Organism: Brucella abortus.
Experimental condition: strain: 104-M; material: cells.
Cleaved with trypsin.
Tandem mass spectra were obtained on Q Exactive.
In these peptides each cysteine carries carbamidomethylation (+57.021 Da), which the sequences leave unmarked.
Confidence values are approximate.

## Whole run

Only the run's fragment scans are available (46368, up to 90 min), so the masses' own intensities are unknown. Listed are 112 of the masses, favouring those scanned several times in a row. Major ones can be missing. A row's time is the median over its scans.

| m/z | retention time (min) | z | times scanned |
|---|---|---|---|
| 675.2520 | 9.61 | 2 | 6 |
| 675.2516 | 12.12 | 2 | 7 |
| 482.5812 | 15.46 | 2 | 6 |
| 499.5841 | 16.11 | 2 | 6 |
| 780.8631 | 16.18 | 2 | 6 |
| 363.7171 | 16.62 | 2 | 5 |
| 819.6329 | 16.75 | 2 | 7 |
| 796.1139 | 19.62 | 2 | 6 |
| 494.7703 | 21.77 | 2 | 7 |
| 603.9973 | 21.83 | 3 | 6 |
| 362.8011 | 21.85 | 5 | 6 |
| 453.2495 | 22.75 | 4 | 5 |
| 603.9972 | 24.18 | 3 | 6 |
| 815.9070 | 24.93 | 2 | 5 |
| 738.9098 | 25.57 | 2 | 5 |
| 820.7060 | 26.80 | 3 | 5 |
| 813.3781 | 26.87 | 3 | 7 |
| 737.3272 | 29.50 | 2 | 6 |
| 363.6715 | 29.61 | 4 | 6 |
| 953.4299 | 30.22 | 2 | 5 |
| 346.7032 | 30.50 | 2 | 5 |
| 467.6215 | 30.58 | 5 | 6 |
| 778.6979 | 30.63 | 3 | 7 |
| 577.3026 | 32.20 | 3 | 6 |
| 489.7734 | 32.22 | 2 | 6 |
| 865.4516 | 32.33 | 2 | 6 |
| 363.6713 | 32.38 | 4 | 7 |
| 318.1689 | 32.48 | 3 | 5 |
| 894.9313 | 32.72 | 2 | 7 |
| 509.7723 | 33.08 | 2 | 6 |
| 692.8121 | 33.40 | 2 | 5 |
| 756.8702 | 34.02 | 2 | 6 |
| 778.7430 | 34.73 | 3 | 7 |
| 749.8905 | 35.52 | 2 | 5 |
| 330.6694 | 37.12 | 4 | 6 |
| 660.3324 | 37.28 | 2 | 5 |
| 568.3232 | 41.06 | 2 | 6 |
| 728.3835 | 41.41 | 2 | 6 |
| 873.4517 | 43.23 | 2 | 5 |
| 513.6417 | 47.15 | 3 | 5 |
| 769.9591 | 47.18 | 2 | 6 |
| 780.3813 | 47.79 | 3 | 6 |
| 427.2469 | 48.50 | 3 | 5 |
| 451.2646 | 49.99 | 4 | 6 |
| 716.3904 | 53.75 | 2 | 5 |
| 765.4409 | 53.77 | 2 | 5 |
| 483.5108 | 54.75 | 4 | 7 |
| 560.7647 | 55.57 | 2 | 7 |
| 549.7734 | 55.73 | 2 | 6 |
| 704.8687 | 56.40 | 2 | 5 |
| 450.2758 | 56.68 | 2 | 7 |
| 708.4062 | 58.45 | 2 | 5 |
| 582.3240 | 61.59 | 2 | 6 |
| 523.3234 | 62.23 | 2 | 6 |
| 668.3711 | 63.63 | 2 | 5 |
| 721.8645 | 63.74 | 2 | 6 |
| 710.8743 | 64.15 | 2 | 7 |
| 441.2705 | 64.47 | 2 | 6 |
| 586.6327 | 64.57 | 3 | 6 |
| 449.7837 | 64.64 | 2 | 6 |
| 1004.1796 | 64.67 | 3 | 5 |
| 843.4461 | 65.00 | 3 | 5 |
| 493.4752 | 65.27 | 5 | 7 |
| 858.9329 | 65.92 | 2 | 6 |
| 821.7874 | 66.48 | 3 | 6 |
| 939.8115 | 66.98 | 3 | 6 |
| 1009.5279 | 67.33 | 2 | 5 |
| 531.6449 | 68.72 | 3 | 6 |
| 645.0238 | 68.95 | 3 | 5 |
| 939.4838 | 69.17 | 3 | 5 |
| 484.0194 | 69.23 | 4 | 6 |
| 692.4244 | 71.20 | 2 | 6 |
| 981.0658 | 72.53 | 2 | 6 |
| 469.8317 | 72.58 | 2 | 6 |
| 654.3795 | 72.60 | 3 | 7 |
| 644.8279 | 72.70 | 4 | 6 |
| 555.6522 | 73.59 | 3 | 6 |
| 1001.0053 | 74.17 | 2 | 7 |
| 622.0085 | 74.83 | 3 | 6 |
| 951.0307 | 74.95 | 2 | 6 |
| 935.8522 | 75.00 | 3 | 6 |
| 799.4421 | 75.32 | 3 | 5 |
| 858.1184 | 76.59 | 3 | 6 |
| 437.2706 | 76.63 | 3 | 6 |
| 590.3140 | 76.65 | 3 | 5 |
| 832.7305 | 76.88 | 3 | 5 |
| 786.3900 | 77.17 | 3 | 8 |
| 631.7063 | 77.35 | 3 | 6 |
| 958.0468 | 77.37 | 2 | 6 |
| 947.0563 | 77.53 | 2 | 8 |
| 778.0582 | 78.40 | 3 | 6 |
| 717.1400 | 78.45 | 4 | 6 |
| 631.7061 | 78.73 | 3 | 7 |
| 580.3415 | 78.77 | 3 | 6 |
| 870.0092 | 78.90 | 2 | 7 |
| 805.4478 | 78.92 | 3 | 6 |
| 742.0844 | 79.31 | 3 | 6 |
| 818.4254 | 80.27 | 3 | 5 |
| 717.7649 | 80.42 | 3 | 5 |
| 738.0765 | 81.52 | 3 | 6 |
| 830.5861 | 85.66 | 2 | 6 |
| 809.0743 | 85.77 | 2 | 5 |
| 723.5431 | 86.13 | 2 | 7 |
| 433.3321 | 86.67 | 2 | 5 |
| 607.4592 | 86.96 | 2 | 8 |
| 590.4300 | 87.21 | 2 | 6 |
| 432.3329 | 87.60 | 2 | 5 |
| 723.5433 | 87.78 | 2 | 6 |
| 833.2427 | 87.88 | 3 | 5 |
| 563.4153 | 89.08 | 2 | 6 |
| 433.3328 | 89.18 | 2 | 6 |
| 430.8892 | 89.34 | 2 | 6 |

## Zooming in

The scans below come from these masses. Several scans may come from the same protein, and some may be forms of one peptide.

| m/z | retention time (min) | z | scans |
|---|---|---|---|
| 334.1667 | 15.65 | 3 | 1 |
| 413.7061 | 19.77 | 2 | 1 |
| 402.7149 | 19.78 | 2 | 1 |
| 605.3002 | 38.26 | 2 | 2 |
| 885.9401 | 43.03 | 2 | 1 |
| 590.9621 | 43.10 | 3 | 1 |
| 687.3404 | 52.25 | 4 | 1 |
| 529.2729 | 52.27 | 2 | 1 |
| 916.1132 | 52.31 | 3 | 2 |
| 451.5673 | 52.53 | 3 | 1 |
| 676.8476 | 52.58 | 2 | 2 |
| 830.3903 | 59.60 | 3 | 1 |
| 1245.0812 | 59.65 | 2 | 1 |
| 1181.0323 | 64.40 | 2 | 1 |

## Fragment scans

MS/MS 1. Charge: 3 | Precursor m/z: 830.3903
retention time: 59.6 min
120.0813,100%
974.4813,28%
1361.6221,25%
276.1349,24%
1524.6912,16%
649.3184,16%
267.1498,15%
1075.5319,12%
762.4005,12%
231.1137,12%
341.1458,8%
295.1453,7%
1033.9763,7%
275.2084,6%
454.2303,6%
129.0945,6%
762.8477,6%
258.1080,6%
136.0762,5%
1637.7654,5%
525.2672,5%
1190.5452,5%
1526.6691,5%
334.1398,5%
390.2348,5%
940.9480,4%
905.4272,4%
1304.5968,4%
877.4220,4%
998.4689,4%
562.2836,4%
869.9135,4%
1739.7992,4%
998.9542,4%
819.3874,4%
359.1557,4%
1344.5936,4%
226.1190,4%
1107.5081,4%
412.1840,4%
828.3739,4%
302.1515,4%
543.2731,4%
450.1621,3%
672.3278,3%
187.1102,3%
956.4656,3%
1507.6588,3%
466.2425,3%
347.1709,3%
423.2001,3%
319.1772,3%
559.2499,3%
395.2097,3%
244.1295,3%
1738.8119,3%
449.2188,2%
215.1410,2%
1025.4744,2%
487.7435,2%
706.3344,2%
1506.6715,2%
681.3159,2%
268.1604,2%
Candidate peptides:
* GAFFADAATLYGNDTPDISGDDKK	0.99
From: Outer membrane protein assembly factor BamA (bamA, Q57CY5)
Marked peaks:
y2 275.2084
y3 390.2348
y5 562.2836
y6 649.3184
y7 762.4005
y8 877.4220
y9 974.4813
y9++ 487.7435
y10 1075.5319
y11 1190.5452
y12 1304.5968
y13 1361.6221
y13++ 681.3159
y14 1524.6912
y14++ 762.8477
y15 1637.7654
y15++ 819.3874
y16 1738.8119
y16++ 869.9135
y17++ 905.4272
y18++ 940.9480
y19++ 998.4689
y20++ 1033.9763
y21++ 1107.5081
b3 276.1349
b4 423.2001
y3-NH3++ 187.1102
y4-H2O++ 244.1295
y9-H2O 956.4656
y13-NH3 1344.5936
y14-H2O 1506.6715
y14-NH3 1507.6588
y20-NH3++ 1025.4744
a4 395.2097
int TL 215.1410
int ADA 258.1080
int FF-CO 267.1498
int FF 295.1453
int FAD 334.1398
int DDK 359.1557
int YGND 450.1621
imm F 120.0813
imm Y 136.0762

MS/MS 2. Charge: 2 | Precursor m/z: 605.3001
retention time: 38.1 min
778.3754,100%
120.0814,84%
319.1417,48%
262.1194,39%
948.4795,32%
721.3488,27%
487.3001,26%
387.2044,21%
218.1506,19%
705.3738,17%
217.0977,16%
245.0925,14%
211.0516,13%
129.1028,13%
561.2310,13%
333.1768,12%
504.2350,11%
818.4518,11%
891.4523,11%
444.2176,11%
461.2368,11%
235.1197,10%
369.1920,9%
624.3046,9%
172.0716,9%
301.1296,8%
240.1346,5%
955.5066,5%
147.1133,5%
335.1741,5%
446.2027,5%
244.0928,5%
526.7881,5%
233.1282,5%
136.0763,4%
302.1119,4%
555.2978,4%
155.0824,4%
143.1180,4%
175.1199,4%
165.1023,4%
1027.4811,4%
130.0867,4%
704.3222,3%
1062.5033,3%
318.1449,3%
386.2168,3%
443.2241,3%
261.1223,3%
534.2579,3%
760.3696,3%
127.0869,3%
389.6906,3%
Candidate peptides:
* FNGIGPYQDAK	0.99
From: Outer membrane protein assembly factor BamA (bamA, Q57CY5)
Marked peaks:
y1 147.1133
y2 218.1506
y3 333.1768
y4 461.2368
y5 624.3046
y6 721.3488
y7 778.3754
y7++ 389.6906
y8 891.4523
y9 948.4795
b2 262.1194
b3 319.1417
y1-H2O 129.1028
y1-NH3 130.0867
y4-H2O 443.2241
y6-NH3 704.3222
y7-H2O 760.3696
b2-NH3 245.0925
b3-H2O 301.1296
b3-NH3 302.1119
int GP-CO 127.0869
int GP 155.0824
int NG 172.0716
int PY-CO 233.1282
int QD 244.0928
int PY 261.1223
int GPY 318.1449
int GPYQ 446.2027
imm F 120.0814
imm Y 136.0763

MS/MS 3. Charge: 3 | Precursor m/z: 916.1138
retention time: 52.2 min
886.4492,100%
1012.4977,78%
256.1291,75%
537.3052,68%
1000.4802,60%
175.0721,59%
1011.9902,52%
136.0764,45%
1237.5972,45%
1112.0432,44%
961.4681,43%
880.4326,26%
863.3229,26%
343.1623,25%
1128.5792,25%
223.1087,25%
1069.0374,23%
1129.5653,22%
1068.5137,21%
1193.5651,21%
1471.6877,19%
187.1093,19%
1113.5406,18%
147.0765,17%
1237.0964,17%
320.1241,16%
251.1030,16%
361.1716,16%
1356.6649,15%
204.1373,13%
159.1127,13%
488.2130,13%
Candidate peptides:
* SSVSYSLTYSSIDDIKNPHDGLYGK	0.99
From: Outer membrane protein assembly factor BamA (bamA, Q57CY5)
Marked peaks:
y2 204.1373
y5 537.3052
y8 886.4492
y9 1000.4802
y10 1128.5792
y12 1356.6649
y17++ 961.4681
y18++ 1011.9902
y19++ 1068.5137
y20++ 1112.0432
y21++ 1193.5651
y22++ 1237.0964
b2 175.0721
b4 361.1716
y2-NH3 187.1093
b3-H2O 256.1291
b4-H2O 343.1623
a2 147.0765
int SY-CO 223.1087
int SY 251.1030
imm Y 136.0764
y18++ M+1 1012.4977
y22++ M+1 1237.5972

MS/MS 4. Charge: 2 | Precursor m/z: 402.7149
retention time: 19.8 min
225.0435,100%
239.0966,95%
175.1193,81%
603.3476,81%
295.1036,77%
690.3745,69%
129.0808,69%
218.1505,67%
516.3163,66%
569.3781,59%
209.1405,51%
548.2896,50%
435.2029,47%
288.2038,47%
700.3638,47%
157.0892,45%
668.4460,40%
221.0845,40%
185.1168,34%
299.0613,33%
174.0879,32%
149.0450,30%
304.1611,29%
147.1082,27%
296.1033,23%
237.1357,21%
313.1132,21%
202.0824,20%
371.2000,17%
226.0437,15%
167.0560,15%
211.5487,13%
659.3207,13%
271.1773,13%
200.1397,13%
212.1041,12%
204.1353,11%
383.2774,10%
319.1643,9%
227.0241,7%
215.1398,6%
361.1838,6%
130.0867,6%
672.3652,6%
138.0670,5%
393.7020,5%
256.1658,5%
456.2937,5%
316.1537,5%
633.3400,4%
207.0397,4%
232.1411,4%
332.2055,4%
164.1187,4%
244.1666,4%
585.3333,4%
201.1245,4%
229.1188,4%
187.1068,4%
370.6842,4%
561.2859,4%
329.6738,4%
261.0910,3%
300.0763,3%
Candidate peptides:
* NSSDIIR	0.98
From: Outer membrane protein assembly factor BamA (bamA, Q57CY5)
Marked peaks:
y1 175.1193
y2 288.2038
y4 516.3163
y5 603.3476
y6 690.3745
b2 202.0824
y2-NH3 271.1773
y3-H2O 383.2774
y5-H2O 585.3333
y6-H2O 672.3652
a2 174.0879
int SDI 316.1537

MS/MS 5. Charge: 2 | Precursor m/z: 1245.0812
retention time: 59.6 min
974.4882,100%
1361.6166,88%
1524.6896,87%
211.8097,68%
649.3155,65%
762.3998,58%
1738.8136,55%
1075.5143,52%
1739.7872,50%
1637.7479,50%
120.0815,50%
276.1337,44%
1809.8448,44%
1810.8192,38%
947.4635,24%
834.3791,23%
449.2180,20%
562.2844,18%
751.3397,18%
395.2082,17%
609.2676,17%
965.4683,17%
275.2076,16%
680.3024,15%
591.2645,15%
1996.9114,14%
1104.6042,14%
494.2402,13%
Same neutral mass as scan 1, in a different charge state and at about the same time. Recurring here: scan 1's y6, y7, y9, y10, y13, y14, y15 and y16.
Candidate peptides:
* GAFFADAATLYGNDTPDISGDDKK	0.99
From: Outer membrane protein assembly factor BamA (bamA, Q57CY5)
Marked peaks:
y2 275.2076
y5 562.2844
y6 649.3155
y7 762.3998
y9 974.4882
y10 1075.5143
y13 1361.6166
y14 1524.6896
y15 1637.7479
y16 1738.8136
y17 1809.8448
b3 276.1337
b5 494.2402
b6 609.2676
b7 680.3024
b8 751.3397
b10 965.4683
b9-H2O 834.3791
b10-H2O 947.4635
imm F 120.0815

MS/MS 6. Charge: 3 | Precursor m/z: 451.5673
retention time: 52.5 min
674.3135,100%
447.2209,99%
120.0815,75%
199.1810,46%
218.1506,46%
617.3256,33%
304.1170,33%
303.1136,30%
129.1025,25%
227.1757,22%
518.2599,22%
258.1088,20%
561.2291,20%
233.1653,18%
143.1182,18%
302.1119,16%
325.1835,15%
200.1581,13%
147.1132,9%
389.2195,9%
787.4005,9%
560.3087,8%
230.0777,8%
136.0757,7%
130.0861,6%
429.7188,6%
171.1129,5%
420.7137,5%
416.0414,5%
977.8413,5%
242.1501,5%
Candidate peptides:
* FIQEFAGLGGDAK	0.99
From: Outer membrane protein assembly factor BamA (bamA, Q57CY5)
Marked peaks:
y1 147.1132
y2 218.1506
y5 447.2209
y6 560.3087
y7 617.3256
b3 389.2195
b4 518.2599
y1-H2O 129.1025
y1-NH3 130.0861
a2 233.1653
int GL-CO 143.1182
int GL 171.1129
int GGD 230.0777
int IQ 242.1501
int QE 258.1088
imm F 120.0815

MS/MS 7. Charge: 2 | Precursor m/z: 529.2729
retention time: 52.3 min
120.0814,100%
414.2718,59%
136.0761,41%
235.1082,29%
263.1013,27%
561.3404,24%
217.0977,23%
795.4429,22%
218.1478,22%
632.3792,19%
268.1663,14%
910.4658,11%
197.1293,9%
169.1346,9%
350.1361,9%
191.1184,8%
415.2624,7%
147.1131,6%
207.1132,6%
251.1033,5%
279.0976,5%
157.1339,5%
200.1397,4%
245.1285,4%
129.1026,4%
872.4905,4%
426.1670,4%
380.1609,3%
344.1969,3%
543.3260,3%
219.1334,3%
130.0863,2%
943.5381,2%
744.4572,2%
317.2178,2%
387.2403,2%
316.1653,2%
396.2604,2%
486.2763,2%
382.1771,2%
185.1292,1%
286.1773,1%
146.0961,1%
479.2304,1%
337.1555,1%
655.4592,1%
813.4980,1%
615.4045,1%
Candidate peptides:
* FDYAFPVAK	0.99
From: Outer membrane protein assembly factor BamA (bamA, Q57CY5)
Marked peaks:
y1 147.1131
y2 218.1478
y3 317.2178
y4 414.2718
y5 561.3404
y6 632.3792
y7 795.4429
y8 910.4658
b2 263.1013
b3 426.1670
y1-H2O 129.1026
y1-NH3 130.0863
y2-H2O 200.1397
y4-H2O 396.2604
a2 235.1082
int PV-CO 169.1346
int PV 197.1293
int FP 245.1285
int DY-CO 251.1033
int PVA 268.1663
int DY 279.0976
int AFP 316.1653
int FPV 344.1969
int DYA 350.1361
int YAF 382.1771
int YAFP 479.2304
imm F 120.0814
imm Y 136.0761

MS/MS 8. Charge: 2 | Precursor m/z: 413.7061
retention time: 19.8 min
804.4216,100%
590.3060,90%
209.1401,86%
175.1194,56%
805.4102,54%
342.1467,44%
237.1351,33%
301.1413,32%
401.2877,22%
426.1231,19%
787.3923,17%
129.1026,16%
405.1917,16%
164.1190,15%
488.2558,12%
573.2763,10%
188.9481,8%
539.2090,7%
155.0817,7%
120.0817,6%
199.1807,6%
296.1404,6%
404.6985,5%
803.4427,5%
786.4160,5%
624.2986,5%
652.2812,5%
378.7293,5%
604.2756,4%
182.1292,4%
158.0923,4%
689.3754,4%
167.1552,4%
Candidate peptides:
* NSSDIIR + a sodium ion in place of a proton (+21.982 Da) (site open)	0.90
From: Outer membrane protein assembly factor BamA (bamA, Q57CY5)
Marked peaks:
y1 175.1194
y3 401.2877
b4 426.1231
b5 539.2090
y1-NH3 158.0923
prec-H2O++ 404.6985
prec-NH3++ 405.1917

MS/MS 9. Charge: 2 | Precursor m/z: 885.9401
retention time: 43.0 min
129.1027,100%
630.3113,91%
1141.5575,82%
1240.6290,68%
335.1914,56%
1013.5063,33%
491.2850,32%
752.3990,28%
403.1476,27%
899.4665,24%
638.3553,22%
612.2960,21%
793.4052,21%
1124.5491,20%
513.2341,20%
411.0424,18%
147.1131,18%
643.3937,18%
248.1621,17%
Candidate peptides:
* ADTDKVQNFNFGVSTK	0.99
From: Outer membrane protein assembly factor BamA (bamA, Q57CY5)
Marked peaks:
y1 147.1131
y2 248.1621
y3 335.1914
y5 491.2850
y6 638.3553
y7 752.3990
y8 899.4665
y9 1013.5063
y10 1141.5575
y11 1240.6290
b4 403.1476
b6 630.3113
y1-H2O 129.1027
y10-NH3 1124.5491
b5-H2O 513.2341
b6-H2O 612.2960

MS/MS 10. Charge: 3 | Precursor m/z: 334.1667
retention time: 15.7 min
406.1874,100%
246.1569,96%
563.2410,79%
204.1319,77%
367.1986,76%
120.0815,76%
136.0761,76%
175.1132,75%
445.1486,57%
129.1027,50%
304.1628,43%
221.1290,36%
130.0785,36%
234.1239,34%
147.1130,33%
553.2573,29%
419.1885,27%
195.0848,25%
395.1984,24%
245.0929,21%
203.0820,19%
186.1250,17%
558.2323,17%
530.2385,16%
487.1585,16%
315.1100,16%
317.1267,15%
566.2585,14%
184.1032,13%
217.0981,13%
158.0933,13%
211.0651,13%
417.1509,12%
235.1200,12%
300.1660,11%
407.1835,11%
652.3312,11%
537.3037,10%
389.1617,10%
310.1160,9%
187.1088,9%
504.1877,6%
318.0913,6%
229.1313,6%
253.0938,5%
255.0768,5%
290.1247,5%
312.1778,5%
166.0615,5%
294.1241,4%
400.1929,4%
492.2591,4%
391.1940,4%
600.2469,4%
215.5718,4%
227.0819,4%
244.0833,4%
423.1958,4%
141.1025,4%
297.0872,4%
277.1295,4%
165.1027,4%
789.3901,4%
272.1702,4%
Candidate peptides:
* NPHDGLYGK	0.99
From: Outer membrane protein assembly factor BamA (bamA, Q57CY5)
Marked peaks:
y1 147.1130
y2 204.1319
y3 367.1986
y3++ 184.1032
y5 537.3037
y6 652.3312
y7 789.3901
y7++ 395.1984
y1-H2O 129.1027
y2-H2O 186.1250
y2-NH3 187.1088
b5-NH3 504.1877
int HDG 310.1160
int HDGL 423.1958
imm Y 136.0761

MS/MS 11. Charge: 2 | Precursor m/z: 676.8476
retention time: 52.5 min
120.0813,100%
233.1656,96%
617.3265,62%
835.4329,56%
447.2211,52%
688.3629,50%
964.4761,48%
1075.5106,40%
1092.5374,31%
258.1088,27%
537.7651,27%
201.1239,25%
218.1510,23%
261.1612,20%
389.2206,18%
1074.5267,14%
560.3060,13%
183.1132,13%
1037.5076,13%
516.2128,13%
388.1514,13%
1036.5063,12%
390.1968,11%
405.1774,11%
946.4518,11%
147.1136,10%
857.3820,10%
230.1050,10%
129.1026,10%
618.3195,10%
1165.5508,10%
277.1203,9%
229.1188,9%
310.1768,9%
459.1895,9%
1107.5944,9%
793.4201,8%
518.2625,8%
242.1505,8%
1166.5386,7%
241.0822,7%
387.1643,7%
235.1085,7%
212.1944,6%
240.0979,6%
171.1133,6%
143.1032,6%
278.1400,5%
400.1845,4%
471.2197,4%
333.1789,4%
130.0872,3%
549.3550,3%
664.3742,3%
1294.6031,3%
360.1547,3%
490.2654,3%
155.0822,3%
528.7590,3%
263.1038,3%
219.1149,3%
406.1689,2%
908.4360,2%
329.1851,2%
Same neutral mass as scan 6, in a different charge state and at about the same time. Shared peaks include scan 6's b3, b4, y1, y2, y5, y6 and y7.
Candidate peptides:
* FIQEFAGLGGDAK	0.99
From: Outer membrane protein assembly factor BamA (bamA, Q57CY5)
Marked peaks:
y1 147.1136
y2 218.1510
y3 333.1789
y4 390.1968
y5 447.2211
y6 560.3060
y7 617.3265
y8 688.3629
y9 835.4329
y10 964.4761
y11 1092.5374
b2 261.1612
b3 389.2206
b4 518.2625
y1-H2O 129.1026
y1-NH3 130.0872
y2-NH3 201.1239
y11-H2O 1074.5267
y11-NH3 1075.5106
y11-H2O++ 537.7651
a2 233.1656
a4 490.2654
int GL 171.1133
int FA 219.1149
int QE-H2O 240.0979
int IQ 242.1505
int QE 258.1088
int EF 277.1203
int QEF-H2O 387.1643
int QEF 405.1774
imm F 120.0813

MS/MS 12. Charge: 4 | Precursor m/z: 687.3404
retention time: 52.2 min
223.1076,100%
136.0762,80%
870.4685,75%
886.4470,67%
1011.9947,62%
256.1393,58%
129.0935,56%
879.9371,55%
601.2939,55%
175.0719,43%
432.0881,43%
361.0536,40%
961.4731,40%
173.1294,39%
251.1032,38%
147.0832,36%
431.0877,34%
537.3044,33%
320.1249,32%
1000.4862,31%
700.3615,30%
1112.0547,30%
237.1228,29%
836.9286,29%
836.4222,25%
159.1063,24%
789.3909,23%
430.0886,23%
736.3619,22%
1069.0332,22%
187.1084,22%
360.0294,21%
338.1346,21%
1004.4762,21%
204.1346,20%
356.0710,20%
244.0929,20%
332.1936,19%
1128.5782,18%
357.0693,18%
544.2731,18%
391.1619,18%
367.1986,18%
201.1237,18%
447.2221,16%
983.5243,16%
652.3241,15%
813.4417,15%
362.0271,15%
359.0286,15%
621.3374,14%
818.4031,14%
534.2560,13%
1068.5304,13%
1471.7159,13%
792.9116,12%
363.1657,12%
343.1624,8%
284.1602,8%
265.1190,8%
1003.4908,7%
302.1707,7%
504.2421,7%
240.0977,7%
Same neutral mass as scan 3, at another charge and at about the same time. The peaks in common include scan 3's y5, y8, y9, y10, y17++, y18++, y19++ and y20++.
Candidate peptides:
* SSVSYSLTYSSIDDIKNPHDGLYGK	0.99
From: Outer membrane protein assembly factor BamA (bamA, Q57CY5)
Marked peaks:
y2 204.1346
y3 367.1986
y5 537.3044
y6 652.3241
y7 789.3909
y8 886.4470
y9 1000.4862
y10 1128.5782
y11++ 621.3374
y13 1471.7159
y13++ 736.3619
y14++ 792.9116
y15++ 836.4222
y16++ 879.9371
y17++ 961.4731
y18++ 1011.9947
y19++ 1068.5304
y20++ 1112.0547
b2 175.0719
y2-NH3 187.1084
y18-NH3++ 1003.4908
b4-H2O 343.1624
int SLT-H2O 284.1602
int SLT 302.1707
int SYS-H2O 320.1249
int SYS 338.1346
imm Y 136.0762
y15++ M+1 836.9286
y19++ M+1 1069.0332

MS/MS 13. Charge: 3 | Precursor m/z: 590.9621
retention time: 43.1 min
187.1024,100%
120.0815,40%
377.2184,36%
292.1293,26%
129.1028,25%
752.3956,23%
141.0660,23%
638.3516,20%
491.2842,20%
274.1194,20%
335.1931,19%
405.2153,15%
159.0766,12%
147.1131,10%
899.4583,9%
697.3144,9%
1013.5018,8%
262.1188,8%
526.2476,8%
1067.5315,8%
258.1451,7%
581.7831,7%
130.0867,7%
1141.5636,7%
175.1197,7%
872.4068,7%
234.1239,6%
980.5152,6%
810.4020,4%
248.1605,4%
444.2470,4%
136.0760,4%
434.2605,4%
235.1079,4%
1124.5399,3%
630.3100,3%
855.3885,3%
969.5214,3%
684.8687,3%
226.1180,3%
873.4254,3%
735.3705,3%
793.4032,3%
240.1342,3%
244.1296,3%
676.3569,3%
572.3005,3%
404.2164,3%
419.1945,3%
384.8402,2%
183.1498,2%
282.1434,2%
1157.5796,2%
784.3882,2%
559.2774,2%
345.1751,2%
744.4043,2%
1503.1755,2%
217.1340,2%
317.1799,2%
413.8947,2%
Same neutral mass as scan 9, at another charge and at about the same time. Recurring here: scan 9's y2, y3, y5, y6, y7, y8, y9 and y10.
Candidate peptides:
* ADTDKVQNFNFGVSTK	0.99
From: Outer membrane protein assembly factor BamA (bamA, Q57CY5)
Marked peaks:
y1 147.1131
y2 248.1605
y3 335.1931
y4 434.2605
y5 491.2842
y6 638.3516
y7 752.3956
y8 899.4583
y9 1013.5018
y10 1141.5636
y12++ 684.8687
b6 630.3100
b8 872.4068
y1-H2O 129.1028
y1-NH3 130.0867
y3-H2O 317.1799
y7-NH3 735.3705
y10-NH3 1124.5399
y12-NH3++ 676.3569
y14-NH3++ 784.3882
b8-NH3 855.3885
a2 159.0766
int GVS-H2O 226.1180
int GVS 244.1296
int TDK 345.1751
int TDKV 444.2470
imm F 120.0815

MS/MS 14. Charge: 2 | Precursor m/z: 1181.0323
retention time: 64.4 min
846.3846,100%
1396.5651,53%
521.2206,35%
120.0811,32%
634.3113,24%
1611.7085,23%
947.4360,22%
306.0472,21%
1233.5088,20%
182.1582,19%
Relative to scan 5, the neutral mass is about 128.10 Da lighter. Shifted by that mass: scan 5's y6 to 521.2206 (y5 here), y7 to 634.3113 (y6 here), y9 to 846.3846 (y8 here), y10 to 947.4360 (y9 here), y13 to 1233.5088 (y12 here).
Candidate peptides:
* GAFFADAATLYGNDTPDISGDDK	0.90
From: Outer membrane protein assembly factor BamA (bamA, Q57CY5)
Marked peaks:
y5 521.2206
y6 634.3113
y8 846.3846
y9 947.4360
y12 1233.5088
y13 1396.5651
imm F 120.0811

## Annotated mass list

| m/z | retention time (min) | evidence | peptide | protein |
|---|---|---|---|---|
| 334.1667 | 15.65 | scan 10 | NPHDGLYGK | bamA |
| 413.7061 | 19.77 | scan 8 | NSSDIIR with a sodium ion in place of a proton (+21.982 Da); the site is not settled | bamA |
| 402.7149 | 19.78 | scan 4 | NSSDIIR | bamA |
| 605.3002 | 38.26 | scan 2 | FNGIGPYQDAK | bamA |
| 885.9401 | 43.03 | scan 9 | ADTDKVQNFNFGVSTK | bamA |
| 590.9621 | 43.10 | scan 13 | ADTDKVQNFNFGVSTK | bamA |
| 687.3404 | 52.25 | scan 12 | SSVSYSLTYSSIDDIKNPHDGLYGK | bamA |
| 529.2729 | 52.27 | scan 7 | FDYAFPVAK | bamA |
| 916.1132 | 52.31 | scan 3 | SSVSYSLTYSSIDDIKNPHDGLYGK | bamA |
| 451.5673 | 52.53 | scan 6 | FIQEFAGLGGDAK | bamA |
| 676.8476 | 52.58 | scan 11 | FIQEFAGLGGDAK | bamA |
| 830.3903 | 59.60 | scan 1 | GAFFADAATLYGNDTPDISGDDKK | bamA |
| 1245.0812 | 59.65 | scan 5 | GAFFADAATLYGNDTPDISGDDKK | bamA |
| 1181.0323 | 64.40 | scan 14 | GAFFADAATLYGNDTPDISGDDK | bamA |

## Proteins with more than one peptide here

- Scans 1, 2, 3, 4, 5, 6, 7, 8, 9, 10, 11, 12, 13 and 14: 9 peptides of Outer membrane protein assembly factor BamA (bamA, Q57CY5). These scans cover residues 575-612, 659-665, 669-679, 713-736 and 756-780 of its 781 residues.